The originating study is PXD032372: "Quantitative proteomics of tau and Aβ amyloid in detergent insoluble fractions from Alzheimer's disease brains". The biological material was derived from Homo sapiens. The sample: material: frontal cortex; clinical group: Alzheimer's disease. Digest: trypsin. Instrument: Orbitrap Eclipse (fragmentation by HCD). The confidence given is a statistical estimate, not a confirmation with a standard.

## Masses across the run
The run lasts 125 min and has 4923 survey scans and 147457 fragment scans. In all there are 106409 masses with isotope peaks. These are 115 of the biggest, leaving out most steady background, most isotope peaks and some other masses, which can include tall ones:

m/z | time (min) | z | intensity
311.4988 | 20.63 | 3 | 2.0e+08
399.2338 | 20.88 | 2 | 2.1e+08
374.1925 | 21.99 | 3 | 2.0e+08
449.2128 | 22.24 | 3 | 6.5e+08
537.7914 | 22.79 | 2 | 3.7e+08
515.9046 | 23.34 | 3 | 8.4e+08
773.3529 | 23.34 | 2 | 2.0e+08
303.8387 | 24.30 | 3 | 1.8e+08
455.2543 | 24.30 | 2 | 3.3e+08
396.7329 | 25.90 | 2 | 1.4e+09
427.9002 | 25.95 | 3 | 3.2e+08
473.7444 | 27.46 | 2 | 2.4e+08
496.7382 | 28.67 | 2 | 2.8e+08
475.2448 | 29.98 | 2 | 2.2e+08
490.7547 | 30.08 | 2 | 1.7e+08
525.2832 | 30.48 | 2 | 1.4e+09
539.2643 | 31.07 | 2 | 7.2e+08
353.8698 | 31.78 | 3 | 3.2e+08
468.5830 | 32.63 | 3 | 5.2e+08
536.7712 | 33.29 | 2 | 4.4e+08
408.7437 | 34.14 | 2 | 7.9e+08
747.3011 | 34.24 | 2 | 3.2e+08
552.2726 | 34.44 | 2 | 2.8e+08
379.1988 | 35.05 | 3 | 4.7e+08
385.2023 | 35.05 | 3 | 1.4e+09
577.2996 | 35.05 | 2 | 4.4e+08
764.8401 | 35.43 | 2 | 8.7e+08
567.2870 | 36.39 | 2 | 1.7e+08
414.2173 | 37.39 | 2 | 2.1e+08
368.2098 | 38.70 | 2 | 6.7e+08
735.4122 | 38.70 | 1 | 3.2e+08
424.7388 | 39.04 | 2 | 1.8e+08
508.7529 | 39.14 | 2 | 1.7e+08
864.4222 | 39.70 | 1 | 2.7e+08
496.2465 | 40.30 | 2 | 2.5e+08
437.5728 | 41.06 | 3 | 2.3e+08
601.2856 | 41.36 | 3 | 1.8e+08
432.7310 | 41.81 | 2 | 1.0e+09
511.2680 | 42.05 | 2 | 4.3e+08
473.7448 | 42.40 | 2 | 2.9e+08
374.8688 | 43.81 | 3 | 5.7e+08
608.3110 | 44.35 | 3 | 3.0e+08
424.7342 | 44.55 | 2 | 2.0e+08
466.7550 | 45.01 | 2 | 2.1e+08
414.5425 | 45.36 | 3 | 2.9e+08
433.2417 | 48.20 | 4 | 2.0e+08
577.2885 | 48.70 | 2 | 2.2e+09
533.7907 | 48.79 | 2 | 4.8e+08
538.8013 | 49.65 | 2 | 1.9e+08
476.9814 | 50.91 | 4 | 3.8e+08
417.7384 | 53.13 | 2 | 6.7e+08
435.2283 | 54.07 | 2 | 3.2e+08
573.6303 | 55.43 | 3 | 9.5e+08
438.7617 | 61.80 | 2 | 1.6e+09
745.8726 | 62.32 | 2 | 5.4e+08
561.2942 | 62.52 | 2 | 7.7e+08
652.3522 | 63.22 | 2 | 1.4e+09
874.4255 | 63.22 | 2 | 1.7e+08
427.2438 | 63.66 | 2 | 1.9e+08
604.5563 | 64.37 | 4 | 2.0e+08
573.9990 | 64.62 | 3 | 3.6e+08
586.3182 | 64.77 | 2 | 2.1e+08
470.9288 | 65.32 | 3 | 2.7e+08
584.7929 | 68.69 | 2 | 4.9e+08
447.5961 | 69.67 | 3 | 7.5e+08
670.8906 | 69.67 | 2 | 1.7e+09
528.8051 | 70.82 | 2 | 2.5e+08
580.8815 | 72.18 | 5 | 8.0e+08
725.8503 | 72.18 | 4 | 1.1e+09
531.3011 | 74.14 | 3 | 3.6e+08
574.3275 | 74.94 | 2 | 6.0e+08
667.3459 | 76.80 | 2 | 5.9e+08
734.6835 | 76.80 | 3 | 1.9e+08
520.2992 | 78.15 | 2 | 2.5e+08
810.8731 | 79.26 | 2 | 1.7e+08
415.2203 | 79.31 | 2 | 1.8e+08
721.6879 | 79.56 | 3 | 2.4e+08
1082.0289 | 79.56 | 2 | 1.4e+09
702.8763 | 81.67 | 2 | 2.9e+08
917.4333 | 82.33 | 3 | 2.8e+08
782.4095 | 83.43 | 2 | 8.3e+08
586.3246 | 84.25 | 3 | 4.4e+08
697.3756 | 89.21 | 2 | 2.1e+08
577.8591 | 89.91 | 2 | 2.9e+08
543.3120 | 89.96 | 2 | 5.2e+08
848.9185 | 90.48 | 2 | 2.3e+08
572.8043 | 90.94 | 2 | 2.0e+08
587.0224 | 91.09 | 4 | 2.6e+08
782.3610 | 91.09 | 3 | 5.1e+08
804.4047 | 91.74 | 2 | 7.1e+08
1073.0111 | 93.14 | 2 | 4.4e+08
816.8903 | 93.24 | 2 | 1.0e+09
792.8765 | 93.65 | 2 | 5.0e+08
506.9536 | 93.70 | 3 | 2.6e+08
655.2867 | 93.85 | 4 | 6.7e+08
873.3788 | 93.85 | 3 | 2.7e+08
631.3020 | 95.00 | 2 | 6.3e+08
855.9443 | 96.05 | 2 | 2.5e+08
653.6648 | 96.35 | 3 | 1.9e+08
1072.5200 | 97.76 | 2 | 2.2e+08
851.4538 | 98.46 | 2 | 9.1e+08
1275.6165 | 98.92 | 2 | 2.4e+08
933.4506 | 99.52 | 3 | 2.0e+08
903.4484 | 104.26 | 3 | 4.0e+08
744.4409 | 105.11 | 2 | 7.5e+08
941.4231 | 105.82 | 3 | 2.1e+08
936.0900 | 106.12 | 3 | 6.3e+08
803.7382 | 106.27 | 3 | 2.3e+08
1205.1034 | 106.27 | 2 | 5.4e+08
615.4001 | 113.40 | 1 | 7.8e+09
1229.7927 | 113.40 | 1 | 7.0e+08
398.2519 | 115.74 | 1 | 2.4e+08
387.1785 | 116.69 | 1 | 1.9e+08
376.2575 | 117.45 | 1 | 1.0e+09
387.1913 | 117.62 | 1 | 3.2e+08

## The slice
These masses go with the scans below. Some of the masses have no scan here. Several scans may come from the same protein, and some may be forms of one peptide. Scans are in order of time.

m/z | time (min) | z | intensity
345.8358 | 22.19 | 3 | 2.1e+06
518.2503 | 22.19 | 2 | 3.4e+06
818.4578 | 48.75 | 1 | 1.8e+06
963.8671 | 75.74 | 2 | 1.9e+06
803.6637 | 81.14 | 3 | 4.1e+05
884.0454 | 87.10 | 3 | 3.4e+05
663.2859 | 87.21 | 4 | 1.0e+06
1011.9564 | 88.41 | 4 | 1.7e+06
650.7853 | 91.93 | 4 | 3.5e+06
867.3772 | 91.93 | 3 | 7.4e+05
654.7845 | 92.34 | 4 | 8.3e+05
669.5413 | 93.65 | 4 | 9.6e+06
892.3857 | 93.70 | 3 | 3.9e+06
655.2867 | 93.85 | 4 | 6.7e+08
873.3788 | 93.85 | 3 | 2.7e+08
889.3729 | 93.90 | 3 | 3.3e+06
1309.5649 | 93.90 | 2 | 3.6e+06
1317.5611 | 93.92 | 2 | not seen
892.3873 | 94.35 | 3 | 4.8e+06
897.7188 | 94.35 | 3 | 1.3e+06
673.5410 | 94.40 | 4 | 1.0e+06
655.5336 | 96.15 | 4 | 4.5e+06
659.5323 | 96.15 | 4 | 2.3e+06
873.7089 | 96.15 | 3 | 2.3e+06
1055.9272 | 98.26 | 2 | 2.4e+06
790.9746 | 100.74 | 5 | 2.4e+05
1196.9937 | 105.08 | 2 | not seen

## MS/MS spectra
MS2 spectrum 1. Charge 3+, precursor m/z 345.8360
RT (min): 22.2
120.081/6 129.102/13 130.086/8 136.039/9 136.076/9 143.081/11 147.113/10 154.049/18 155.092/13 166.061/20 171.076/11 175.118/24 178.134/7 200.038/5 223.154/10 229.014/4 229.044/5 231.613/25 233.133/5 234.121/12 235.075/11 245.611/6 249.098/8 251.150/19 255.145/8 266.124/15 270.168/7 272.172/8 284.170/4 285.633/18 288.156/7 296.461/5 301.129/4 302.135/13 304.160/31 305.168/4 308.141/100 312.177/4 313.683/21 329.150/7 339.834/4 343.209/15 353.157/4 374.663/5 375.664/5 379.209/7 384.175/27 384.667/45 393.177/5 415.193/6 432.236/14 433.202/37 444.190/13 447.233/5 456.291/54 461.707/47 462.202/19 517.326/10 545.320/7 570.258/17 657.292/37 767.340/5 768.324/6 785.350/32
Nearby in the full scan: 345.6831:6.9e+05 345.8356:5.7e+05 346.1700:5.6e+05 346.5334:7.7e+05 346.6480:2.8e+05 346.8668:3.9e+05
Candidates:
* LHQSHEER | 0.99
Protein: Ferritin heavy chain (FTH1, P02794)
Peak identities: 175.118 -> y1, 223.154 -> a2, 251.150 -> b2, 266.124 -> internal HQ, 285.633 -> y4 2+, 304.160 -> y2, 308.141 -> y7 3+, 329.150 -> y5 2+, 339.834 -> precursor-H2O 3+, 353.157 -> internal HQS, 379.209 -> b3, 384.175 -> y6-H2O 2+, 384.667 -> y6-NH3 2+, 393.177 -> y6 2+, 415.193 -> y3-H2O, 433.202 -> y3, 461.707 -> y7 2+, 570.258 -> y4, 657.292 -> y5, 767.340 -> y6-H2O, 768.324 -> y6-NH3, 785.350 -> y6

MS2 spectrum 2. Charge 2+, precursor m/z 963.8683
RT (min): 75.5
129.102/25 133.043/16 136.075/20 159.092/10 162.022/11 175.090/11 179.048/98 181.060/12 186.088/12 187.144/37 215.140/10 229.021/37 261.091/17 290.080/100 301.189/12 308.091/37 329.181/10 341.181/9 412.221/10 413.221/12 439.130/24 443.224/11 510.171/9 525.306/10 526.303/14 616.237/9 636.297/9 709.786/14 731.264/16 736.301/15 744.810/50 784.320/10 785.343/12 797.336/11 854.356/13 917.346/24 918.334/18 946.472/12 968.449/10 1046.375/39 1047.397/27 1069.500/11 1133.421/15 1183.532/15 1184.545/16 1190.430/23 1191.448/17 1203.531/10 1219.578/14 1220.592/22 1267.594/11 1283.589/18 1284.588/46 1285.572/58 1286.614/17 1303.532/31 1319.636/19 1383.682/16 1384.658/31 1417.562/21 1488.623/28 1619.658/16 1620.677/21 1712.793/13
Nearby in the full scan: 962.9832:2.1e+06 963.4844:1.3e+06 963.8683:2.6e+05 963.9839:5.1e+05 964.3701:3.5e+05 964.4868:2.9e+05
Candidates:
* KPDC[+57.0215]DDWESGLNAMEC[+57.0215] | 0.99
Protein: Ferritin heavy chain (FTH1, P02794)
Peak identities: 133.043 -> immonium C(cam), 159.092 -> immonium W, 179.048 -> y1, 186.088 -> internal NA, 261.091 -> internal ME, 290.080 -> y2-H2O, 308.091 -> y2, 341.181 -> b3, 439.130 -> y3, 510.171 -> y4, 616.237 -> b5, 731.264 -> b6, 736.301 -> b13-NH3 2+, 744.810 -> b13 2+, 917.346 -> b7, 1046.375 -> b8, 1133.421 -> b9, 1190.430 -> b10, 1303.532 -> b11, 1417.562 -> b12, 1488.623 -> b13, 1619.658 -> b14

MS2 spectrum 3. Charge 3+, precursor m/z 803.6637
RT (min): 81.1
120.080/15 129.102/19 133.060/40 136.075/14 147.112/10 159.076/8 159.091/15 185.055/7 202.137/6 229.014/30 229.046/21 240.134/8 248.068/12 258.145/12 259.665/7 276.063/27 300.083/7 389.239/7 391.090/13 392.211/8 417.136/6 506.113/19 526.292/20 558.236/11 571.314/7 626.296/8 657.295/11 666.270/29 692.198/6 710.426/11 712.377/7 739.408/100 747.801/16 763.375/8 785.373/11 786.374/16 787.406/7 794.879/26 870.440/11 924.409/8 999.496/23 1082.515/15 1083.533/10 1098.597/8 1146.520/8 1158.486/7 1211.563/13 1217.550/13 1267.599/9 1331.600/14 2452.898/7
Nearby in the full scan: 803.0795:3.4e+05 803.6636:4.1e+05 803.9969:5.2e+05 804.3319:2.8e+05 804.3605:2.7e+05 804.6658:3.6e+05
Candidates:
* DC[+57.0215]DDWESGLNAM[+15.9949]EC[+57.0215]ALHLEK | 0.99
Protein: Ferritin heavy chain (FTH1, P02794)
Peak identities: 129.102 -> y1-H2O, 147.112 -> y1, 159.091 -> immonium W, 248.068 -> a2, 258.145 -> y2-H2O, 276.063 -> b2, 389.239 -> y3, 391.090 -> b3, 417.136 -> internal DDW, 506.113 -> b4, 526.292 -> y4, 657.295 -> y11-H2O 2+, 692.198 -> b5, 710.426 -> y6, 786.374 -> y14-NH3 2+, 794.879 -> y14 2+, 870.440 -> y7, 999.496 -> y8, 1146.520 -> y9, 1217.550 -> y10, 1267.599 -> y11-CH4SO, 1331.600 -> y11

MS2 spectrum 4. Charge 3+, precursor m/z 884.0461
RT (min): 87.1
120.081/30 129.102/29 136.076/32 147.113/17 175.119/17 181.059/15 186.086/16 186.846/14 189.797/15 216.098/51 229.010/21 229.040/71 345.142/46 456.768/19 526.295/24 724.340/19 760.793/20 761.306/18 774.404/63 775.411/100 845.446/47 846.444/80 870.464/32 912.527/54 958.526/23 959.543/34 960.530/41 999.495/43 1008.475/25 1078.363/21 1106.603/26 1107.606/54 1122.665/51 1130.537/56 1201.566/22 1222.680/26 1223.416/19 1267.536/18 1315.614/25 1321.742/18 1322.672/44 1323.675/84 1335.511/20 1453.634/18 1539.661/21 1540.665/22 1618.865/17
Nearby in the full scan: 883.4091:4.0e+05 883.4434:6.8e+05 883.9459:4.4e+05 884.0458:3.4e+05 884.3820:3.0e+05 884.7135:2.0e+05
Candidates:
* KPDC[+57.0215]DDW[+31.9898]ESGLNAMEC[+57.0215]ALHLEK | 0.35
* something unlisted | 0.65
Protein: Ferritin heavy chain (FTH1, P02794), if the peptide is right
Peak identities: 129.102 -> y1-H2O, 147.113 -> y1, 526.295 -> y4, 760.793 -> b13 2+, 870.464 -> y7, 999.495 -> y8, 1078.363 -> b8, 1130.537 -> y9, 1201.566 -> y10, 1315.614 -> y11, 1335.511 -> b11

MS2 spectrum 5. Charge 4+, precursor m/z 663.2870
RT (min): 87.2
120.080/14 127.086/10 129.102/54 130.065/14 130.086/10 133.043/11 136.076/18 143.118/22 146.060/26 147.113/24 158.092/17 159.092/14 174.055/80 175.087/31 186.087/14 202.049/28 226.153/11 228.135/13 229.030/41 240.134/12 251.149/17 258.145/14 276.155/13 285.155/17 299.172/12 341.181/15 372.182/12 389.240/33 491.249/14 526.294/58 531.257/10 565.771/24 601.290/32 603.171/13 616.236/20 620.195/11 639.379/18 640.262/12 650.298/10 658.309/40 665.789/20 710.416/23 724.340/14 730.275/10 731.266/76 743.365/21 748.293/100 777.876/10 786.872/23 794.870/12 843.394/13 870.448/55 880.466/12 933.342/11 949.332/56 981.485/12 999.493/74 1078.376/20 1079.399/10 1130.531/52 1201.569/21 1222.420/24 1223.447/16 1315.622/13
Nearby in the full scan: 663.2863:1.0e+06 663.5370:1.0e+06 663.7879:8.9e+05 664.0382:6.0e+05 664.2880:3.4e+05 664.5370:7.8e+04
Against scan 2, the neutral mass is about 723.40 Da heavier. The peaks in common include scan 2's b3, b5 and b6.
Candidates:
* KPDC[+57.0215]DDW[+31.9898]ESGLNAMEC[+57.0215]ALHLEK | 0.90
Protein: Ferritin heavy chain (FTH1, P02794)
Peak identities: 129.102 -> y1-H2O, 130.086 -> y1-NH3, 133.043 -> immonium C(cam), 147.113 -> y1, 158.092 -> internal NA-CO, 159.092 -> immonium W, 186.087 -> internal NA, 226.153 -> b2, 228.135 -> internal LN, 251.149 -> internal LH, 258.145 -> y2-H2O, 276.155 -> y2, 285.155 -> internal GLN, 299.172 -> internal LNA, 341.181 -> b3, 389.240 -> y3, 491.249 -> y8-H2O 2+, 526.294 -> y4, 565.771 -> y9 2+, 601.290 -> y10 2+, 603.171 -> internal PDC[+57.0215]DD, 616.236 -> b5, 639.379 -> y5, 658.309 -> y11 2+, 710.416 -> y6, 731.266 -> b6, 743.365 -> y13 2+, 777.876 -> y14-H2O 2+, 786.872 -> y14 2+, 870.448 -> y7, 949.332 -> b7, 981.485 -> y8-H2O, 999.493 -> y8, 1078.376 -> b8, 1130.531 -> y9, 1201.569 -> y10, 1222.420 -> b10, 1315.622 -> y11

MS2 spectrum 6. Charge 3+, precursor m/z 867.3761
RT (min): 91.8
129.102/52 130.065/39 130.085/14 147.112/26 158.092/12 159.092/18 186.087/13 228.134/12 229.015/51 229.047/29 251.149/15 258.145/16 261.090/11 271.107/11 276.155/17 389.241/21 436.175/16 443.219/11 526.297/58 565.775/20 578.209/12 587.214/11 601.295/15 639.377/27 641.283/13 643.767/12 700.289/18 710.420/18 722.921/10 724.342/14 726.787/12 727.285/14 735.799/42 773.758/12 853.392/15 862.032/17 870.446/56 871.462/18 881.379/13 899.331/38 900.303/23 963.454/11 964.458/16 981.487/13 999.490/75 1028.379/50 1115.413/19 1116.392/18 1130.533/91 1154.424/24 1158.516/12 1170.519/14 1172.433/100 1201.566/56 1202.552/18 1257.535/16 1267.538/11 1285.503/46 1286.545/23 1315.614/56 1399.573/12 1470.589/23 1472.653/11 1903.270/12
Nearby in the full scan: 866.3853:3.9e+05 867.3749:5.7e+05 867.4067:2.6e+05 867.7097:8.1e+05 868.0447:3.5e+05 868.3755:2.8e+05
Candidates:
* KPD[-18.0106]C[+57.0215]DDWESGLNAMEC[+57.0215]ALHLEK | 0.30
* KPDC[+57.0215]D[-18.0106]DWESGLNAMEC[+57.0215]ALHLEK | 0.30
* KPDC[+57.0215]DD[-18.0106]WESGLNAMEC[+57.0215]ALHLEK | 0.30
* something unlisted | 0.10
Same sequence; the site is what is uncertain.
Protein: Ferritin heavy chain (FTH1, P02794)
Peak identities (best match): 129.102 -> y1-H2O, 130.085 -> y1-NH3, 147.112 -> y1, 158.092 -> internal NA-CO, 159.092 -> immonium W, 186.087 -> internal NA, 228.134 -> internal LN, 251.149 -> internal LH, 258.145 -> y2-H2O, 261.090 -> internal ME, 276.155 -> y2, 389.241 -> y3, 526.297 -> y4, 565.775 -> y9 2+, 578.209 -> b10-NH3 2+, 601.295 -> y10 2+, 639.377 -> y5, 700.289 -> b12 2+, 710.420 -> y6, 726.787 -> b13-H2O 2+, 727.285 -> b13-NH3 2+, 735.799 -> b13 2+, 870.446 -> y7, 899.331 -> b7, 981.487 -> y8-H2O, 999.490 -> y8, 1028.379 -> b8, 1115.413 -> b9, 1130.533 -> y9, 1154.424 -> b10-H2O, 1172.433 -> b10, 1201.566 -> y10, 1285.503 -> b11, 1315.614 -> y11, 1399.573 -> b12, 1470.589 -> b13

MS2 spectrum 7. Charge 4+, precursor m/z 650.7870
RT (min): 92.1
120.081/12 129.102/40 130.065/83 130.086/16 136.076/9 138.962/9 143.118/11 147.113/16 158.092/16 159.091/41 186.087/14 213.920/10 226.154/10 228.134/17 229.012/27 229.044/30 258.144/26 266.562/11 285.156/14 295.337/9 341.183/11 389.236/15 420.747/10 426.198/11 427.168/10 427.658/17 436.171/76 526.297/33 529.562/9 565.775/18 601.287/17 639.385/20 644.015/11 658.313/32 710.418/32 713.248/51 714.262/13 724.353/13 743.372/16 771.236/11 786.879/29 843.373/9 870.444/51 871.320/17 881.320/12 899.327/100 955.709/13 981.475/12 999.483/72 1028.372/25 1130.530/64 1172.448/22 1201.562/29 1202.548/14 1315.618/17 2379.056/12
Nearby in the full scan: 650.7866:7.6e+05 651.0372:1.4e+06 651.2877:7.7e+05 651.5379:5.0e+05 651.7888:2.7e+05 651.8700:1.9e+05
Candidates:
* KPDC[+57.0215]D[-18.0106]DWESGLNAMEC[+57.0215]ALHLEK | 0.40
* KPDC[+57.0215]DD[-18.0106]WESGLNAMEC[+57.0215]ALHLEK | 0.40
* KPD[-18.0106]C[+57.0215]DDWESGLNAMEC[+57.0215]ALHLEK | 0.10
Same sequence; the site is what is uncertain.
Protein: Ferritin heavy chain (FTH1, P02794)
Peak identities (best match): 129.102 -> y1-H2O, 130.086 -> y1-NH3, 147.113 -> y1, 158.092 -> internal NA-CO, 159.091 -> immonium W, 186.087 -> internal NA, 226.154 -> b2, 228.134 -> internal LN, 258.144 -> y2-H2O, 285.156 -> internal GLN, 341.183 -> b3, 389.236 -> y3, 526.297 -> y4, 565.775 -> y9 2+, 601.287 -> y10 2+, 639.385 -> y5, 658.313 -> y11 2+, 710.418 -> y6, 713.248 -> b6, 743.372 -> y13 2+, 771.236 -> internal PDC[+57.0215]D[-18.0106]DW, 786.879 -> y14 2+, 870.444 -> y7, 881.320 -> b7-H2O, 899.327 -> b7, 981.475 -> y8-H2O, 999.483 -> y8, 1028.372 -> b8, 1130.530 -> y9, 1172.448 -> b10, 1201.562 -> y10, 1315.618 -> y11

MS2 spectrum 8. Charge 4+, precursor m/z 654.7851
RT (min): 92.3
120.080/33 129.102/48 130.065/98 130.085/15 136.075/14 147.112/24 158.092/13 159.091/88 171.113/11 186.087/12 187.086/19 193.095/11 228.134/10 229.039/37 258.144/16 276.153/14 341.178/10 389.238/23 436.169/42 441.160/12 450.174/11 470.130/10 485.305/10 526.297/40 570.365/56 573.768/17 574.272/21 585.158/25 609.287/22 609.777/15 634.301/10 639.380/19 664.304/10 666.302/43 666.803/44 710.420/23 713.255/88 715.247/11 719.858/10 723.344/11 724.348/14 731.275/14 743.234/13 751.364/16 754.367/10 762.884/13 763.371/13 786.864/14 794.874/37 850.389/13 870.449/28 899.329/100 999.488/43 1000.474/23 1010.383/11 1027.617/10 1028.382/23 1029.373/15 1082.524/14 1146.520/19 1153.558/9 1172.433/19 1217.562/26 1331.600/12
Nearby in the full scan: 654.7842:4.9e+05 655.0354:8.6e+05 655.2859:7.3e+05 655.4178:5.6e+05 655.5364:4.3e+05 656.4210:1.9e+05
Candidates:
* KPDC[+57.0215]D[-18.0106]DWESGLNAM[+15.9949]EC[+57.0215]ALHLEK | 0.35
* KPDC[+57.0215]DD[-18.0106]WESGLNAM[+15.9949]EC[+57.0215]ALHLEK | 0.35
* KPD[-18.0106]C[+57.0215]DDWESGLNAM[+15.9949]EC[+57.0215]ALHLEK | 0.15
* something unlisted | 0.15
Same sequence; the site is what is uncertain.
Protein: Ferritin heavy chain (FTH1, P02794)
Peak identities (best match): 129.102 -> y1-H2O, 130.085 -> y1-NH3, 147.112 -> y1, 158.092 -> internal NA-CO, 159.091 -> immonium W, 171.113 -> internal GL, 186.087 -> internal NA, 228.134 -> internal LN, 258.144 -> y2-H2O, 276.153 -> y2, 341.178 -> b3, 389.238 -> y3, 441.160 -> b7-H2O 2+, 450.174 -> b7 2+, 470.130 -> internal PDC[+57.0215]D[-18.0106], 526.297 -> y4, 573.768 -> y9 2+, 574.272 -> y9 2+ isotope, 585.158 -> internal PDC[+57.0215]D[-18.0106]D, 609.287 -> y10 2+, 639.380 -> y5, 666.302 -> y11 2+, 666.803 -> y11 2+ isotope, 710.420 -> y6, 713.255 -> b6, 751.364 -> y13 2+, 794.874 -> y14 2+, 850.389 -> y15-H2O 2+, 870.449 -> y7, 899.329 -> b7, 999.488 -> y8, 1010.383 -> b8-H2O, 1028.382 -> b8, 1082.524 -> y9-CH4SO, 1146.520 -> y9, 1153.558 -> y10-CH4SO, 1172.433 -> b10, 1217.562 -> y10, 1331.600 -> y11

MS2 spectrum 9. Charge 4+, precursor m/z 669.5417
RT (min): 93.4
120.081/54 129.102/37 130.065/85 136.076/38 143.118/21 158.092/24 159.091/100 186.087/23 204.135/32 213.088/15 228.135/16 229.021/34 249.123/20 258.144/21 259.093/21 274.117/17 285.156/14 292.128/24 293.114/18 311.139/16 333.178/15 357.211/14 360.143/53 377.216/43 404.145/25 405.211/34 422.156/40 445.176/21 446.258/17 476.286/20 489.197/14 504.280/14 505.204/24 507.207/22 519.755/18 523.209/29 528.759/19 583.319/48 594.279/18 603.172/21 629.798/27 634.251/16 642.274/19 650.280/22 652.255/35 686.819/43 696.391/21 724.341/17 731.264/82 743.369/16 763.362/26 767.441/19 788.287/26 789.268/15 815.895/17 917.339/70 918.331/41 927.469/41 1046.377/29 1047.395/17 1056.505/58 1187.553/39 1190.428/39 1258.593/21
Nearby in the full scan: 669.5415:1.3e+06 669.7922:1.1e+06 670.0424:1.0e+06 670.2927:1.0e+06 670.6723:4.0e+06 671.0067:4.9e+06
Candidates:
* KPDC[+57.0215]DDWESGLNAMEC[+57.0215]ALHLEK[+57.0215] | 0.30
* KPDC[+57.0215]DDWESGLNAMEC[+57.0215]ALHLE[+57.0215]K | 0.30
* KPDC[+57.0215]DDWESGLNAMEC[+57.0215]ALH[+57.0215]LEK | 0.10
* something unlisted | 0.30
Same sequence; the site is what is uncertain.
Protein: Ferritin heavy chain (FTH1, P02794), if the peptide is right
Peak identities (best match): 158.092 -> internal NA-CO, 159.091 -> immonium W, 186.087 -> internal NA, 204.135 -> y1, 213.088 -> internal PD, 228.135 -> internal LN, 258.144 -> internal SGL, 285.156 -> internal GLN, 333.178 -> y2, 446.258 -> y3, 519.755 -> y8-H2O 2+, 528.759 -> y8 2+, 583.319 -> y4, 594.279 -> y9 2+, 603.172 -> internal PDC[+57.0215]DD, 629.798 -> y10 2+, 652.255 -> b11 2+, 686.819 -> y11 2+, 696.391 -> y5, 731.264 -> b6, 743.369 -> y12 2+, 763.362 -> y13-NH3 2+, 767.441 -> y6, 917.339 -> b7, 927.469 -> y7, 1046.377 -> b8, 1056.505 -> y8, 1187.553 -> y9, 1190.428 -> b10, 1258.593 -> y10

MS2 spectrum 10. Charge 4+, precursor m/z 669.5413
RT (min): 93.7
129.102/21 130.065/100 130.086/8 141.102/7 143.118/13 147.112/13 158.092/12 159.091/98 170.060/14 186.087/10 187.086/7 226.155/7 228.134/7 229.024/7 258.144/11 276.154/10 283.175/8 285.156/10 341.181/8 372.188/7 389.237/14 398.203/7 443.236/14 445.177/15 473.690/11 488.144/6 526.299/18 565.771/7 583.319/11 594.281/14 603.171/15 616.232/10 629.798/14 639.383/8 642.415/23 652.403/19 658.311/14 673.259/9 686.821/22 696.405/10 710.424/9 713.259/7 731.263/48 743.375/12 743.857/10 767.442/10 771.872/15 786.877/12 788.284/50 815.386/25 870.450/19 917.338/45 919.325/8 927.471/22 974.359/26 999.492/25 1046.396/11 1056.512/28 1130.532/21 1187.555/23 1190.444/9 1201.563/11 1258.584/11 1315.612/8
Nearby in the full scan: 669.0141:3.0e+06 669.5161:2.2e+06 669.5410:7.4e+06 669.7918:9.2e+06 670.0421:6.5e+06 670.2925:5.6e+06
Candidates:
* KPDC[+57.0215]DDWESGLNAMEC[+57.0215]ALH[+57.0215]LEK | 0.45
* KPDC[+57.0215]DDWESGLNAME[+57.0215]C[+57.0215]ALHLEK | 0.20
* something unlisted | 0.35
Same sequence; the site is what is uncertain.
Protein: Ferritin heavy chain (FTH1, P02794), if the peptide is right
Peak identities (best match): 129.102 -> y1-H2O, 130.086 -> y1-NH3, 147.112 -> y1, 158.092 -> internal NA-CO, 159.091 -> immonium W, 186.087 -> internal NA, 226.155 -> b2, 228.134 -> internal LN, 258.144 -> y2-H2O, 276.154 -> y2, 285.156 -> internal GLN, 341.181 -> b3, 372.188 -> internal SGLN, 389.237 -> y3, 488.144 -> internal PDC[+57.0215]D, 583.319 -> y4, 594.281 -> y9 2+, 603.171 -> internal PDC[+57.0215]DD, 616.232 -> b5, 629.798 -> y10 2+, 686.821 -> y11 2+, 696.405 -> y5, 713.259 -> b6-H2O, 731.263 -> b6, 767.442 -> y6, 771.872 -> y13 2+, 815.386 -> y14 2+, 917.338 -> b7, 927.471 -> y7, 1046.396 -> b8, 1056.512 -> y8, 1187.555 -> y9, 1190.444 -> b10, 1258.584 -> y10

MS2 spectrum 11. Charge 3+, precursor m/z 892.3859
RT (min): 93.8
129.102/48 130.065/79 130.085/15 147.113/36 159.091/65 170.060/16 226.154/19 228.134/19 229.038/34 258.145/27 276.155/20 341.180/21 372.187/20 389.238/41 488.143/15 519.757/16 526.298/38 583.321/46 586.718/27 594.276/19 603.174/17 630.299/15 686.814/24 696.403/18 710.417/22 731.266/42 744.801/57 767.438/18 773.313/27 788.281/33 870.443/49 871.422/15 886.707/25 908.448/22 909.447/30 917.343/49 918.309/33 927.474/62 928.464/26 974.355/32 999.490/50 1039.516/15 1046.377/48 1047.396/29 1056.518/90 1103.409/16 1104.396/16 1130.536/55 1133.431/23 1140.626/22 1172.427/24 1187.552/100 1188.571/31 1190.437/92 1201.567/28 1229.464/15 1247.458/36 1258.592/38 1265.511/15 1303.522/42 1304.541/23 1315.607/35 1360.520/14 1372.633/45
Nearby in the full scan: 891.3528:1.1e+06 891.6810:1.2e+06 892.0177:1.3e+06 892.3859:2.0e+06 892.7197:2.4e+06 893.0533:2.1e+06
Against scan 5, this peptide measures about 25.02 Da heavier. The peaks in common include scan 5's b2, b3, b6, y1, y2 and y3.
Candidates:
* KPDC[+57.0215]DDWESGLNAMEC[+57.0215]ALH[+57.0215]LEK | 0.70
* something unlisted | 0.30
Protein: Ferritin heavy chain (FTH1, P02794), if the peptide is right
Peak identities: 129.102 -> y1-H2O, 130.085 -> y1-NH3, 147.113 -> y1, 159.091 -> immonium W, 226.154 -> b2, 228.134 -> internal LN, 258.145 -> y2-H2O, 276.155 -> y2, 341.180 -> b3, 372.187 -> internal SGLN, 389.238 -> y3, 488.143 -> internal PDC[+57.0215]D, 519.757 -> y8-H2O 2+, 583.321 -> y4, 586.718 -> b10-H2O 2+, 594.276 -> y9 2+, 603.174 -> internal PDC[+57.0215]DD, 686.814 -> y11 2+, 696.403 -> y5, 731.266 -> b6, 744.801 -> b13 2+, 767.438 -> y6, 886.707 -> precursor-NH3 3+, 909.447 -> y7-H2O, 917.343 -> b7, 927.474 -> y7, 1046.377 -> b8, 1056.518 -> y8, 1133.431 -> b9, 1172.427 -> b10-H2O, 1187.552 -> y9, 1190.437 -> b10, 1258.592 -> y10, 1265.511 -> y21-NH3 2+, 1303.522 -> b11, 1372.633 -> y11

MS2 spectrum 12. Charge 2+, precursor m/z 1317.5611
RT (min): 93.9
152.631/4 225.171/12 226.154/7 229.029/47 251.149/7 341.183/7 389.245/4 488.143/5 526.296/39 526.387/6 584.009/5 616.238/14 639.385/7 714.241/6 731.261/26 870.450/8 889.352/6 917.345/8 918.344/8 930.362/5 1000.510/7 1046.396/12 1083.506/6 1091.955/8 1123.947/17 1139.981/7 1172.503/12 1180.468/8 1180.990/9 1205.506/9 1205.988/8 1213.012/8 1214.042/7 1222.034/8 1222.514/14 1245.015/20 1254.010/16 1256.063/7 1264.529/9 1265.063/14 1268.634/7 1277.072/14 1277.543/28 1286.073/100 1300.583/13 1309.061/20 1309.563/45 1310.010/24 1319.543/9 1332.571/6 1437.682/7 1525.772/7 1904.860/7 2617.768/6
Compared with scan 3, the neutral mass is about 225.14 Da heavier. Recurring here: that scan's y3, y4 and y7. Shifted by that mass: that scan's b3 to 616.238 (b5 here), b4 to 731.261 (b6 here), b5 to 917.345 (b7 here).
Candidates:
* KPDC[+57.0215]DDWESGLNAM[+15.9949]EC[+57.0215]ALHLEK | 0.90
Protein: Ferritin heavy chain (FTH1, P02794)
Peak identities: 226.154 -> b2, 341.183 -> b3, 389.245 -> y3, 488.143 -> internal PDC[+57.0215]D, 526.296 -> y4, 616.238 -> b5, 639.385 -> y5, 714.241 -> b6-NH3, 731.261 -> b6, 870.450 -> y7, 889.352 -> a7, 917.345 -> b7, 918.344 -> b7 isotope, 1046.396 -> b8, 1245.015 -> y21-NH3 2+, 1309.061 -> precursor-NH3 2+, 1309.563 -> precursor-NH3 2+ isotope

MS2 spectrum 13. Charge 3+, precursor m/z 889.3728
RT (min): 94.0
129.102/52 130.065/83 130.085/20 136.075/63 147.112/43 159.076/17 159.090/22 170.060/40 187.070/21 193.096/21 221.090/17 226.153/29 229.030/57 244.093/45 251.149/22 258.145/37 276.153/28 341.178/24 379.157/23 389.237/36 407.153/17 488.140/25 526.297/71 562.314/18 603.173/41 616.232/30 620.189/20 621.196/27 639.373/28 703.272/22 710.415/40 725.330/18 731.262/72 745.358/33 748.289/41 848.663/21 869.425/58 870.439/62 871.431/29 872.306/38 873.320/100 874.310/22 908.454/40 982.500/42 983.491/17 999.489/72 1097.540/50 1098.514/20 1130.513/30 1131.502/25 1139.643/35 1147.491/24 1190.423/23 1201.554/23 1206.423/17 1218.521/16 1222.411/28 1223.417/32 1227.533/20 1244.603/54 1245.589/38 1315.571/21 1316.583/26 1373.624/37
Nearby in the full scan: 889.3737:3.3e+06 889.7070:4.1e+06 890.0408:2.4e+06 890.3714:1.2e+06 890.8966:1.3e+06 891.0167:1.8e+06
Relative to scan 5, this peptide measures about 15.98 Da heavier. The peaks in common include scan 5's y1, y2, y3, y4, y5, y6, y7 and y8.
Candidates:
* KPDC[+57.0215]DDW[+31.9898]ESGLNAM[+15.9949]EC[+57.0215]ALHLEK | 0.80
* something unlisted | 0.20
Protein: Ferritin heavy chain (FTH1, P02794), if the peptide is right
Peak identities: 129.102 -> y1-H2O, 130.065 -> y2-NH3 2+, 130.085 -> y1-NH3, 147.112 -> y1, 159.090 -> immonium W, 226.153 -> b2, 258.145 -> y2-H2O, 276.153 -> y2, 341.178 -> b3, 389.237 -> y3, 488.140 -> internal PDC[+57.0215]D, 526.297 -> y4, 616.232 -> b5, 639.373 -> y5, 710.415 -> y6, 731.262 -> b6, 870.439 -> y7, 999.489 -> y8, 1222.411 -> b10, 1223.417 -> b10 isotope

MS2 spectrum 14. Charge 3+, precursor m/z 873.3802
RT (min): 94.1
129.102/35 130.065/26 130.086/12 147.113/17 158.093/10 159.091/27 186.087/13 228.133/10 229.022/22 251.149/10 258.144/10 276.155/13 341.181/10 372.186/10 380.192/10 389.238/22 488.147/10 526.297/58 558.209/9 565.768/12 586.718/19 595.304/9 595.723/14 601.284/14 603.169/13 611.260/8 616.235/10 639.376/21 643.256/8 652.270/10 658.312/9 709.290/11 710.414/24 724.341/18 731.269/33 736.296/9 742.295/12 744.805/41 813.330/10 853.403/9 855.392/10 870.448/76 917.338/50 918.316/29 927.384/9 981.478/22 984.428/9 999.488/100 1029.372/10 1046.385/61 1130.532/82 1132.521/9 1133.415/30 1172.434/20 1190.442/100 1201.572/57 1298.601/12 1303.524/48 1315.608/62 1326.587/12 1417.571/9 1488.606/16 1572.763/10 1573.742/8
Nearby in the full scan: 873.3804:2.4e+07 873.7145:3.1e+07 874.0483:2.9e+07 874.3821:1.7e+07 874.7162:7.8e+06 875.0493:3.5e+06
Against scan 12, the neutral mass is about 15.99 Da lighter. Recurring here: that scan's b5, b6, b7, b8, y3, y4, y5 and y7.
Candidates:
* KPDC[+57.0215]DDWESGLNAMEC[+57.0215]ALHLEK | 0.99
Protein: Ferritin heavy chain (FTH1, P02794)
Peak identities: 129.102 -> y1-H2O, 130.086 -> y1-NH3, 147.113 -> y1, 158.093 -> internal NA-CO, 159.091 -> immonium W, 186.087 -> internal NA, 228.133 -> internal LN, 251.149 -> internal LH, 258.144 -> y2-H2O, 276.155 -> y2, 341.181 -> b3, 372.186 -> internal SGLN, 380.192 -> internal HLE, 389.238 -> y3, 488.147 -> internal PDC[+57.0215]D, 526.297 -> y4, 558.209 -> b9-H2O 2+, 565.768 -> y9 2+, 586.718 -> b10-H2O 2+, 595.723 -> b10 2+, 601.284 -> y10 2+, 603.169 -> internal PDC[+57.0215]DD, 616.235 -> b5, 639.376 -> y5, 643.256 -> b11-H2O 2+, 652.270 -> b11 2+, 658.312 -> y11 2+, 709.290 -> b12 2+, 710.414 -> y6, 731.269 -> b6, 736.296 -> b13-NH3 2+, 744.805 -> b13 2+, 870.448 -> y7, 917.338 -> b7, 981.478 -> y8-H2O, 999.488 -> y8, 1029.372 -> b8-NH3, 1046.385 -> b8, 1130.532 -> y9, 1133.415 -> b9, 1172.434 -> b10-H2O, 1190.442 -> b10, 1201.572 -> y10, 1298.601 -> y11-NH3, 1303.524 -> b11, 1315.608 -> y11, 1417.571 -> b12, 1488.606 -> b13, 1572.763 -> y14

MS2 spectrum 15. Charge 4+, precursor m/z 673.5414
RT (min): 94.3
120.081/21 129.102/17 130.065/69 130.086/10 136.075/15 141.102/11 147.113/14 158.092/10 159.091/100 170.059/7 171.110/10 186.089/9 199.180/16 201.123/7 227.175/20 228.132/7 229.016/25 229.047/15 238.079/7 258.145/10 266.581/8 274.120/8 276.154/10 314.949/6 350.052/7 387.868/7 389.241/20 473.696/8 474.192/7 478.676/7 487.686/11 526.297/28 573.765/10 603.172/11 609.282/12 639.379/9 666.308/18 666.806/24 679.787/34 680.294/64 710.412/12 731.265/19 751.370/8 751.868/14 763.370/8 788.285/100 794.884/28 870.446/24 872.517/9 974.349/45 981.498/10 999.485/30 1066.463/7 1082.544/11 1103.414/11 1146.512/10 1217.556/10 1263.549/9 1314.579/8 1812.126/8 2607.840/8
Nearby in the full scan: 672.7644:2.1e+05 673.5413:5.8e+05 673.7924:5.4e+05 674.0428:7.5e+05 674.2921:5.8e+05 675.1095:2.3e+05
Candidates:
* KPD[+57.0215]C[+57.0215]DDWESGLNAM[+15.9949]EC[+57.0215]ALHLEK | 0.15
* KPDC[+57.0215]D[+57.0215]DWESGLNAM[+15.9949]EC[+57.0215]ALHLEK | 0.15
* KPDC[+57.0215]DD[+57.0215]WESGLNAM[+15.9949]EC[+57.0215]ALHLEK | 0.15
* [+57.0215]-KPDC[+57.0215]DDWESGLNAM[+15.9949]EC[+57.0215]ALHLEK | 0.15
* something unlisted | 0.40
Same sequence; the site is what is uncertain.
Protein: Ferritin heavy chain (FTH1, P02794), if the peptide is right
Peak identities (best match): 129.102 -> y1-H2O, 130.086 -> y1-NH3, 147.113 -> y1, 159.091 -> immonium W, 171.110 -> internal GL, 228.132 -> internal LN, 258.145 -> y2-H2O, 276.154 -> y2, 389.241 -> y3, 478.676 -> b7-H2O 2+, 487.686 -> b7 2+, 526.297 -> y4, 573.765 -> y9 2+, 609.282 -> y10 2+, 639.379 -> y5, 666.308 -> y11 2+, 666.806 -> y11 2+ isotope, 710.412 -> y6, 751.370 -> y13 2+, 751.868 -> y13 2+ isotope, 788.285 -> b6, 794.884 -> y14 2+, 870.446 -> y7, 974.349 -> b7, 981.498 -> y8-H2O, 999.485 -> y8, 1103.414 -> b8, 1146.512 -> y9, 1217.556 -> y10, 1314.579 -> y11-NH3

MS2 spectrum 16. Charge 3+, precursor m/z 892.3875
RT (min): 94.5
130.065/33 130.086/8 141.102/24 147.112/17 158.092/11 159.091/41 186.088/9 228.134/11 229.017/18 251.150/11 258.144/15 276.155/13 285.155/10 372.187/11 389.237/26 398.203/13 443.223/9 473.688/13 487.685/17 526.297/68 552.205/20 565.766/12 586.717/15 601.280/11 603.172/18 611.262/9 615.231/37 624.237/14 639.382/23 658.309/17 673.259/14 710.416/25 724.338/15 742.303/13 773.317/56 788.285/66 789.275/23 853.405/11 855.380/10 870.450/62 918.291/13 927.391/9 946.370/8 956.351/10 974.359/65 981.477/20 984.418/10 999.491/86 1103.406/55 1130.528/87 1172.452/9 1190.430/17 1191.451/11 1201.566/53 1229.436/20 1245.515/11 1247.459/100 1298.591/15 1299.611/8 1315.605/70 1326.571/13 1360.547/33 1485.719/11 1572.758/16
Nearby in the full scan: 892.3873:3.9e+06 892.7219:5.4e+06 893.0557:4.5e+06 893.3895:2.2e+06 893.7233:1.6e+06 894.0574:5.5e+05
Relative to scan 14, this peptide measures about 57.02 Da heavier. Shared peaks include that scan's y8, y9, y9 2+, y10, y10 2+, y11, y11 2+ and y14. Moved by the same mass: that scan's b3 to 398.203, b5 to 673.259, b6 to 788.285, b7 to 974.359, b8 to 1103.406.
Candidates:
* [+57.0215]-KPDC[+57.0215]DDWESGLNAMEC[+57.0215]ALHLEK | 0.70
* K[+57.0215]PDC[+57.0215]DDWESGLNAMEC[+57.0215]ALHLEK | 0.15
* something unlisted | 0.15
Same sequence; the site is what is uncertain.
Protein: Ferritin heavy chain (FTH1, P02794)
Peak identities (best match): 130.086 -> y1-NH3, 147.112 -> y1, 158.092 -> internal NA-CO, 159.091 -> immonium W, 186.088 -> internal NA, 228.134 -> internal LN, 251.150 -> internal LH, 258.144 -> y2-H2O, 276.155 -> y2, 285.155 -> internal GLN, 372.187 -> internal SGLN, 389.237 -> y3, 398.203 -> b3, 487.685 -> b7 2+, 526.297 -> y4, 552.205 -> b8 2+, 565.766 -> y9 2+, 586.717 -> b9-H2O 2+, 601.280 -> y10 2+, 603.172 -> internal PDC[+57.0215]DD, 615.231 -> b10-H2O 2+, 624.237 -> b10 2+, 639.382 -> y5, 658.309 -> y11 2+, 673.259 -> b5, 710.416 -> y6, 773.317 -> b13 2+, 788.285 -> b6, 870.450 -> y7, 946.370 -> a7, 956.351 -> b7-H2O, 974.359 -> b7, 981.477 -> y8-H2O, 999.491 -> y8, 1103.406 -> b8, 1130.528 -> y9, 1190.430 -> b9, 1201.566 -> y10, 1229.436 -> b10-H2O, 1245.515 -> y21 2+, 1247.459 -> b10, 1298.591 -> y11-NH3, 1315.605 -> y11, 1360.547 -> b11, 1485.719 -> y13, 1572.758 -> y14

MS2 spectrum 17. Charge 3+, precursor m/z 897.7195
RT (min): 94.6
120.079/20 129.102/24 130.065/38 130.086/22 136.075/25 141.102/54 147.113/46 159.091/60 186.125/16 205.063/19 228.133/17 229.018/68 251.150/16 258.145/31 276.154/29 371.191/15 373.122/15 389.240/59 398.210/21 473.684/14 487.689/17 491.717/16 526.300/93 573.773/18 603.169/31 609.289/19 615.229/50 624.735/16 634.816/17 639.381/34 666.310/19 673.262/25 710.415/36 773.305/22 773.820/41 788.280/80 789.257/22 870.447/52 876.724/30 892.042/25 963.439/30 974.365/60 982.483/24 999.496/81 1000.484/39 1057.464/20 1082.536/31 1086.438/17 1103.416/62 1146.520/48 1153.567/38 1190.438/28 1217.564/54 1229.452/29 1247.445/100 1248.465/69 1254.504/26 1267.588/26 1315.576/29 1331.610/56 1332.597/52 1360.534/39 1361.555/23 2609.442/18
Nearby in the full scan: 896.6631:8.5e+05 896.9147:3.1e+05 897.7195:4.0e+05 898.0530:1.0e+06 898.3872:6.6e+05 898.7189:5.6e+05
Candidates:
* [+57.0215]-KPDC[+57.0215]DDWESGLNAM[+15.9949]EC[+57.0215]ALHLEK | 0.40
* K[+57.0215]PDC[+57.0215]DDWESGLNAM[+15.9949]EC[+57.0215]ALHLEK | 0.35
* KPD[+57.0215]C[+57.0215]DDWESGLNAM[+15.9949]EC[+57.0215]ALHLEK | 0.10
* something unlisted | 0.15
Same sequence; the site is what is uncertain.
Protein: Ferritin heavy chain (FTH1, P02794)
Peak identities (best match): 129.102 -> y1-H2O, 130.086 -> y1-NH3, 147.113 -> y1, 159.091 -> immonium W, 186.125 -> b1, 228.133 -> internal LN, 251.150 -> internal LH, 258.145 -> y2-H2O, 276.154 -> y2, 389.240 -> y3, 398.210 -> b3, 487.689 -> b7 2+, 526.300 -> y4, 573.773 -> y9 2+, 603.169 -> internal PDC[+57.0215]DD, 609.289 -> y10 2+, 615.229 -> b10-H2O 2+, 639.381 -> y5, 666.310 -> y11 2+, 673.262 -> b5, 710.415 -> y6, 773.305 -> b13 2+, 788.280 -> b6, 870.447 -> y7, 892.042 -> precursor-NH3 3+, 974.365 -> b7, 982.483 -> y8-NH3, 999.496 -> y8, 1082.536 -> y9-CH4SO, 1103.416 -> b8, 1146.520 -> y9, 1153.567 -> y10-CH4SO, 1190.438 -> b9, 1217.564 -> y10, 1229.452 -> b10-H2O, 1247.445 -> b10, 1331.610 -> y11, 1360.534 -> b11

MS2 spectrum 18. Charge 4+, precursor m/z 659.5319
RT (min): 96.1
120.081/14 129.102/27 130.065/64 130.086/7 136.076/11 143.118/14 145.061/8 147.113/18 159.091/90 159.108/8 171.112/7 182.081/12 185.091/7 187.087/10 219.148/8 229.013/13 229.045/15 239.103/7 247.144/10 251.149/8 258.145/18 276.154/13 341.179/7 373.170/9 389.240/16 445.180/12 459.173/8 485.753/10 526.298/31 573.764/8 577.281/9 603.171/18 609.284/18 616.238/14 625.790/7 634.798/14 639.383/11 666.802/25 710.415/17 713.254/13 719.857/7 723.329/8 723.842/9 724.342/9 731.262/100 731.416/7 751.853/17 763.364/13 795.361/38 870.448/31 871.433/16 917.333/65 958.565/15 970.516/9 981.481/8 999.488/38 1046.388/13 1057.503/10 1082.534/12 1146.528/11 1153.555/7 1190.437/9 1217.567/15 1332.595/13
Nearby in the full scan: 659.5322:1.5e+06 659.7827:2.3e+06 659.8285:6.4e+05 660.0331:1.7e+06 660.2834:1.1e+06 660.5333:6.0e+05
Against scan 12, this peptide measures about 0.99 Da heavier. Recurring here: that scan's b5, b6, b7, b8, y3, y4, y5 and y7.
Candidates:
* KPDC[+57.0215]DDWESGLN[+0.9840]AM[+15.9949]EC[+57.0215]ALHLEK | 0.99
Protein: Ferritin heavy chain (FTH1, P02794)
Peak identities: 129.102 -> y1-H2O, 130.086 -> y1-NH3, 143.118 -> internal GL-CO, 145.061 -> internal SG, 147.113 -> y1, 159.091 -> immonium W, 171.112 -> internal GL, 251.149 -> internal LH, 258.145 -> y2-H2O, 276.154 -> y2, 341.179 -> b3, 373.170 -> internal SGLN[+0.9840], 389.240 -> y3, 459.173 -> b7 2+, 526.298 -> y4, 573.764 -> y9 2+, 603.171 -> internal PDC[+57.0215]DD, 609.284 -> y10 2+, 616.238 -> b5, 634.798 -> y11-CH4SO 2+, 639.383 -> y5, 666.802 -> y11 2+, 710.415 -> y6, 713.254 -> b6-H2O, 723.329 -> y12 2+, 731.262 -> b6, 751.853 -> y13 2+, 763.364 -> y14-CH4SO 2+, 795.361 -> y14 2+, 870.448 -> y7, 917.333 -> b7, 981.481 -> y8-H2O, 999.488 -> y8, 1046.388 -> b8, 1146.528 -> y9, 1190.437 -> b10, 1217.567 -> y10, 1332.595 -> y11

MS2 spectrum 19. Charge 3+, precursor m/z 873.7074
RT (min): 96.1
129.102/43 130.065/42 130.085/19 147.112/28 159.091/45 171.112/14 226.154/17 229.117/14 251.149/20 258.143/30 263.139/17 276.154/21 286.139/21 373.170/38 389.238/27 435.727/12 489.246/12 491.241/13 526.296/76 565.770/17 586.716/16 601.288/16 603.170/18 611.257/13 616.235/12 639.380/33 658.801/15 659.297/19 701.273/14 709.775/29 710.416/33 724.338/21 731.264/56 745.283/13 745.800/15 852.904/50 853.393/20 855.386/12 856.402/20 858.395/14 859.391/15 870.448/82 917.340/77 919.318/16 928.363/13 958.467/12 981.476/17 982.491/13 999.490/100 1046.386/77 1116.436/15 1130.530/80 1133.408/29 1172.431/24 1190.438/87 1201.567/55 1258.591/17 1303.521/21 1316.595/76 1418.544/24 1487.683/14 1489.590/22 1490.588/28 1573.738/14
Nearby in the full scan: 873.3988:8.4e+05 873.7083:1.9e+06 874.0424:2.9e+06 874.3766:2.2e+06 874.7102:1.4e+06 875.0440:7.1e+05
Against scan 14, the neutral mass is about 0.98 Da heavier. Recurring here: scan 14's y5, y6, y7, y8, y9, y9 2+, y10 and y10 2+. Moved by the same mass, divided by the ion's charge: scan 14's b12 to 1418.544, b12 2+ to 709.775, b13 to 1489.590, y11 to 1316.595, y11 2+ to 658.801.
Candidates:
* KPDC[+57.0215]DDWESGLN[+0.9840]AMEC[+57.0215]ALHLEK | 0.99
Protein: Ferritin heavy chain (FTH1, P02794)
Peak identities: 129.102 -> y1-H2O, 130.085 -> y1-NH3, 147.112 -> y1, 159.091 -> immonium W, 171.112 -> internal GL, 226.154 -> b2, 229.117 -> internal LN[+0.9840], 251.149 -> internal LH, 258.143 -> y2-H2O, 276.154 -> y2, 286.139 -> internal GLN[+0.9840], 373.170 -> internal SGLN[+0.9840], 389.238 -> y3, 435.727 -> y7 2+, 491.241 -> y8-H2O 2+, 526.296 -> y4, 565.770 -> y9 2+, 586.716 -> b10-H2O 2+, 601.288 -> y10 2+, 603.170 -> internal PDC[+57.0215]DD, 616.235 -> b5, 639.380 -> y5, 658.801 -> y11 2+, 659.297 -> y11 2+ isotope, 709.775 -> b12 2+, 710.416 -> y6, 731.264 -> b6, 870.448 -> y7, 917.340 -> b7, 981.476 -> y8-H2O, 999.490 -> y8, 1046.386 -> b8, 1130.530 -> y9, 1133.408 -> b9, 1172.431 -> b10-H2O, 1190.438 -> b10, 1201.567 -> y10, 1303.521 -> b11, 1316.595 -> y11, 1418.544 -> b12, 1489.590 -> b13, 1490.588 -> b13 isotope, 1573.738 -> y14

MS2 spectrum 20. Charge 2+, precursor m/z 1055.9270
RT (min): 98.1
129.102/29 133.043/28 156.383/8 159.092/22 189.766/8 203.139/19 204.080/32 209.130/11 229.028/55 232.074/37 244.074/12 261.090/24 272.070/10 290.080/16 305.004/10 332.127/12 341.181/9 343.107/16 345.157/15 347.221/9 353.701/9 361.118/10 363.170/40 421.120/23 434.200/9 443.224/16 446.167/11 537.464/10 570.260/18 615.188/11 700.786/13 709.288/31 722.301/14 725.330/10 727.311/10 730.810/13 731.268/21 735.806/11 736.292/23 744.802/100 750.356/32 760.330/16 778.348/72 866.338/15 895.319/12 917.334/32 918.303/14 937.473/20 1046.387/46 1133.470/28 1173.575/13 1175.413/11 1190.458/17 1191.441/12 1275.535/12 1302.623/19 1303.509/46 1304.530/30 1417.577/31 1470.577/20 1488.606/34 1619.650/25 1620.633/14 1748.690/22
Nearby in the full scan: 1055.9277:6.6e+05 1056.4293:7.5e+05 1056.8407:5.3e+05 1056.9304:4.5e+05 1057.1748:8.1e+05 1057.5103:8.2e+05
Relative to scan 2, the neutral mass is about 184.12 Da heavier. Shared peaks include scan 2's b3, b6, b7, b8, b12, b13, b13 2+ and b14. Shifted by that mass: that scan's y1 to 363.170 (y3 here).
Candidates:
* KPDC[+57.0215]DDWESGLNAMEC[+57.0215]AL | 0.99
Protein: Ferritin heavy chain (FTH1, P02794)
Peak identities: 133.043 -> immonium C(cam), 159.092 -> immonium W, 203.139 -> y2, 204.080 -> internal C[+57.0215]A-CO, 209.130 -> b2-NH3, 232.074 -> internal C[+57.0215]A, 261.090 -> internal ME, 272.070 -> internal EC[+57.0215]-H2O, 290.080 -> internal EC[+57.0215], 332.127 -> internal AME, 341.181 -> b3, 343.107 -> internal EC[+57.0215]A-H2O, 345.157 -> y3-H2O, 361.118 -> internal EC[+57.0215]A, 363.170 -> y3, 421.120 -> internal MEC[+57.0215], 709.288 -> b12 2+, 731.268 -> b6, 735.806 -> b13-H2O 2+, 736.292 -> b13-NH3 2+, 744.802 -> b13 2+, 866.338 -> b15-NH3 2+, 917.334 -> b7, 1046.387 -> b8, 1417.577 -> b12, 1488.606 -> b13, 1619.650 -> b14, 1748.690 -> b15

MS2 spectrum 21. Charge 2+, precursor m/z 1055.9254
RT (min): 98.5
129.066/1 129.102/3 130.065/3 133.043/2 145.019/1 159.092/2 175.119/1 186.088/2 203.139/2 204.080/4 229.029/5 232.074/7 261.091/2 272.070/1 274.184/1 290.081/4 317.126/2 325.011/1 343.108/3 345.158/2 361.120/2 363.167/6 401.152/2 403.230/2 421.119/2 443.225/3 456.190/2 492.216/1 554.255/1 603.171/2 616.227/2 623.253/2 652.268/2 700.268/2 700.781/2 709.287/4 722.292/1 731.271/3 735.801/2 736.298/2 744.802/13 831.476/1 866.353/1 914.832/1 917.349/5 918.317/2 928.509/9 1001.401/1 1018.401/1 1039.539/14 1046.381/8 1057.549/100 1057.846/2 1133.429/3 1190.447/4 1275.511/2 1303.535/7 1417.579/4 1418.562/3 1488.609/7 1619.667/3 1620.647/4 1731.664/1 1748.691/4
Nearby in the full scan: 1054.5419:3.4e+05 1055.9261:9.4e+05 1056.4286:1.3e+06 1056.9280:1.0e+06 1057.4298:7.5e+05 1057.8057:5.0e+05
Same precursor as scan 20 and at about the same time. Recurring here: that scan's b12, b12 2+, b13, b13 2+, b14, b15, y2 and y3.
Candidates:
* KPDC[+57.0215]DDWESGLNAMEC[+57.0215]AL | 0.99
Protein: Ferritin heavy chain (FTH1, P02794)
Peak identities: 133.043 -> immonium C(cam), 159.092 -> immonium W, 203.139 -> y2, 317.126 -> internal NAM, 343.108 -> internal EC[+57.0215]A-H2O, 345.158 -> y3-H2O, 361.120 -> internal EC[+57.0215]A, 363.167 -> y3, 421.119 -> internal MEC[+57.0215], 492.216 -> y4, 603.171 -> internal PDC[+57.0215]DD, 623.253 -> y5, 652.268 -> b11 2+, 700.781 -> b12-NH3 2+, 709.287 -> b12 2+, 731.271 -> b6, 735.801 -> b13-H2O 2+, 736.298 -> b13-NH3 2+, 744.802 -> b13 2+, 917.349 -> b7, 1018.401 -> a8, 1046.381 -> b8, 1133.429 -> b9, 1190.447 -> b10, 1303.535 -> b11, 1417.579 -> b12, 1488.609 -> b13, 1619.667 -> b14, 1731.664 -> b15-NH3, 1748.691 -> b15

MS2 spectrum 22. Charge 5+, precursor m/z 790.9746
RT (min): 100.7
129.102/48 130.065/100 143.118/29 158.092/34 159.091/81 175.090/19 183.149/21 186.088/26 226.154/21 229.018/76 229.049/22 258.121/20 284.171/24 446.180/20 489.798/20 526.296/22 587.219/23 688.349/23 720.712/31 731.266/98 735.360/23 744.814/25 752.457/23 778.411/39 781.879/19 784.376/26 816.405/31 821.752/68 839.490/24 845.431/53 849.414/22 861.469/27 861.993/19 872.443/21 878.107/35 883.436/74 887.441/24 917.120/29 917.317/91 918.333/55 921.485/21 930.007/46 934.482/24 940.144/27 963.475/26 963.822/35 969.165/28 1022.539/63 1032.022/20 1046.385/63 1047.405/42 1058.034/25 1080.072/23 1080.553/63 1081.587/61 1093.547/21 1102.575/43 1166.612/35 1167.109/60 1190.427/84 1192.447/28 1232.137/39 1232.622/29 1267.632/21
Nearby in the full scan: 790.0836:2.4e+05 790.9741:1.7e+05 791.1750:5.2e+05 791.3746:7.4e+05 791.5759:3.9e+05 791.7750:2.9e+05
Candidates:
* KPDC[+57.0215]DDWESGLNAMEC[+57.0215]ALHLEK[+57.0215]NVNQSLLELHK | 0.30
* KPDC[+57.0215]DDWESGLNAMEC[+57.0215]ALHLE[+57.0215]KNVNQSLLELHK | 0.25
* KPDC[+57.0215]DDWESGLNAMEC[+57.0215]ALH[+57.0215]LEKNVNQSLLELHK | 0.20
* something unlisted | 0.25
Same sequence; the site is what is uncertain.
Protein: Ferritin heavy chain (FTH1, P02794), if the peptide is right
Peak identities (best match): 129.102 -> y1-H2O, 158.092 -> internal NA-CO, 159.091 -> immonium W, 186.088 -> internal NA, 226.154 -> b2, 284.171 -> y2, 526.296 -> y4, 587.219 -> b10-NH3 2+, 731.266 -> b6, 744.814 -> b13 2+, 752.457 -> y6, 821.752 -> y20 3+, 839.490 -> y7, 845.431 -> y21 3+, 861.469 -> y14 2+, 883.436 -> y22 3+, 921.485 -> y15-NH3 2+, 930.007 -> y15 2+, 940.144 -> y24 3+, 969.165 -> y25 3+, 1046.385 -> b8, 1081.587 -> y9, 1166.612 -> y19 2+, 1167.109 -> y19 2+ isotope, 1190.427 -> b10, 1232.137 -> y20 2+, 1267.632 -> y21 2+

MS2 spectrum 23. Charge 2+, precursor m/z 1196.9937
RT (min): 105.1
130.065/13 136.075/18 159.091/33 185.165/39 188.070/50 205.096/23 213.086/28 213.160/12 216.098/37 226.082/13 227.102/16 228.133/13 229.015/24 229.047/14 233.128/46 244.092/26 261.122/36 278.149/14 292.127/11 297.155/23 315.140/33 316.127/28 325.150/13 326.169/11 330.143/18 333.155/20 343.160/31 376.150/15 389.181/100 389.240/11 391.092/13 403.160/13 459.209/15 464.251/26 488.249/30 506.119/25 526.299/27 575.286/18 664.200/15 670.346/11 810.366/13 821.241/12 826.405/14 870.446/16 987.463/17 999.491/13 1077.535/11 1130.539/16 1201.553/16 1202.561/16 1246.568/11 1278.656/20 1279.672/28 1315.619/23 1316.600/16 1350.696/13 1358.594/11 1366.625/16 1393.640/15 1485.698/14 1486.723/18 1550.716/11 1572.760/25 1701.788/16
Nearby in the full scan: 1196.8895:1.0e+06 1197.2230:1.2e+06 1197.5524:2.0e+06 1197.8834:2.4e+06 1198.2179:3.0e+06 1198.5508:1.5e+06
Against scan 3, this peptide measures about 16.00 Da lighter. The peaks in common include scan 3's b3, b4, y3, y4, y7 and y8. Shifted by that mass: scan 3's y9 to 1130.539, y10 to 1201.553, y11 to 1315.619.
Candidates:
* DC[+57.0215]DDWESGLNAMEC[+57.0215]ALHLEK | 0.99
Protein: Ferritin heavy chain (FTH1, P02794)
Peak identities: 159.091 -> immonium W, 389.240 -> y3, 391.092 -> b3, 506.119 -> b4, 526.299 -> y4, 821.241 -> b6, 870.446 -> y7, 999.491 -> y8, 1130.539 -> y9, 1201.553 -> y10, 1202.561 -> y10 isotope, 1315.619 -> y11, 1485.698 -> y13, 1572.760 -> y14, 1701.788 -> y15

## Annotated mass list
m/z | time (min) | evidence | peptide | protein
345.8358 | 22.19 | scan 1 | LHQSHEER | FTH1
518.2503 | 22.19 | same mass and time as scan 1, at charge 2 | LHQSHEER | FTH1
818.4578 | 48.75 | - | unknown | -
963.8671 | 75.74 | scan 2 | KPDC[+57.0215]DDWESGLNAMEC[+57.0215] | FTH1
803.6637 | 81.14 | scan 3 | DC[+57.0215]DDWESGLNAM[+15.9949]EC[+57.0215]ALHLEK | FTH1
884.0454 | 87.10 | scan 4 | KPDC[+57.0215]DDW[+31.9898]ESGLNAMEC[+57.0215]ALHLEK (only a guess) | FTH1, if the peptide is right
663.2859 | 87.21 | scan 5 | KPDC[+57.0215]DDW[+31.9898]ESGLNAMEC[+57.0215]ALHLEK | FTH1
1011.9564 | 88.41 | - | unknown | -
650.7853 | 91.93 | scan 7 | KPDC[+57.0215]D[-18.0106]DWESGLNAMEC[+57.0215]ALHLEK (site uncertain) | FTH1
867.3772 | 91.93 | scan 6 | KPD[-18.0106]C[+57.0215]DDWESGLNAMEC[+57.0215]ALHLEK (site uncertain) | FTH1
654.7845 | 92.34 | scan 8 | KPDC[+57.0215]D[-18.0106]DWESGLNAM[+15.9949]EC[+57.0215]ALHLEK (site uncertain) | FTH1
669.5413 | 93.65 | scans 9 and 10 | KPDC[+57.0215]DDWESGLNAMEC[+57.0215]ALH[+57.0215]LEK (only a guess) | FTH1, if the peptide is right
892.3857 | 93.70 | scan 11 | KPDC[+57.0215]DDWESGLNAMEC[+57.0215]ALH[+57.0215]LEK (uncertain) | FTH1, if the peptide is right
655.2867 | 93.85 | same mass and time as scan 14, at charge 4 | KPDC[+57.0215]DDWESGLNAMEC[+57.0215]ALHLEK | FTH1
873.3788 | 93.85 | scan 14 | KPDC[+57.0215]DDWESGLNAMEC[+57.0215]ALHLEK | FTH1
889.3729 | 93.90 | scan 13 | KPDC[+57.0215]DDW[+31.9898]ESGLNAM[+15.9949]EC[+57.0215]ALHLEK (uncertain) | FTH1, if the peptide is right
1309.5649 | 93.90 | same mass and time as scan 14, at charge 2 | KPDC[+57.0215]DDWESGLNAMEC[+57.0215]ALHLEK | FTH1
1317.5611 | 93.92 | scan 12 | KPDC[+57.0215]DDWESGLNAM[+15.9949]EC[+57.0215]ALHLEK | FTH1
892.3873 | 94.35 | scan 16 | [+57.0215]-KPDC[+57.0215]DDWESGLNAMEC[+57.0215]ALHLEK (site uncertain) | FTH1
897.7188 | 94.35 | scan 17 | [+57.0215]-KPDC[+57.0215]DDWESGLNAM[+15.9949]EC[+57.0215]ALHLEK (site uncertain) | FTH1
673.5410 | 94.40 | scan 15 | KPD[+57.0215]C[+57.0215]DDWESGLNAM[+15.9949]EC[+57.0215]ALHLEK (only a guess) | FTH1, if the peptide is right
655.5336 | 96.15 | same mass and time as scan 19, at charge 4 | KPDC[+57.0215]DDWESGLN[+0.9840]AMEC[+57.0215]ALHLEK | FTH1
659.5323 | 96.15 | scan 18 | KPDC[+57.0215]DDWESGLN[+0.9840]AM[+15.9949]EC[+57.0215]ALHLEK | FTH1
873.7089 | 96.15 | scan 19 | KPDC[+57.0215]DDWESGLN[+0.9840]AMEC[+57.0215]ALHLEK | FTH1
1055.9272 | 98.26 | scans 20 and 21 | KPDC[+57.0215]DDWESGLNAMEC[+57.0215]AL | FTH1
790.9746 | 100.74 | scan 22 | KPDC[+57.0215]DDWESGLNAMEC[+57.0215]ALHLEK[+57.0215]NVNQSLLELHK (only a guess) | FTH1, if the peptide is right
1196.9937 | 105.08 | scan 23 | DC[+57.0215]DDWESGLNAMEC[+57.0215]ALHLEK | FTH1

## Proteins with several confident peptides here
- Scans 1, 2, 3, 5, 6, 7, 8, 12, 14, 16, 17, 18, 19, 20, 21 and 23: 5 peptides of Ferritin heavy chain (FTH1, P02794). These scans cover residues 57-64 and 88-109 of its 183 residues. Scans 4, 9, 10, 11, 13, 15 and 22 may belong here too.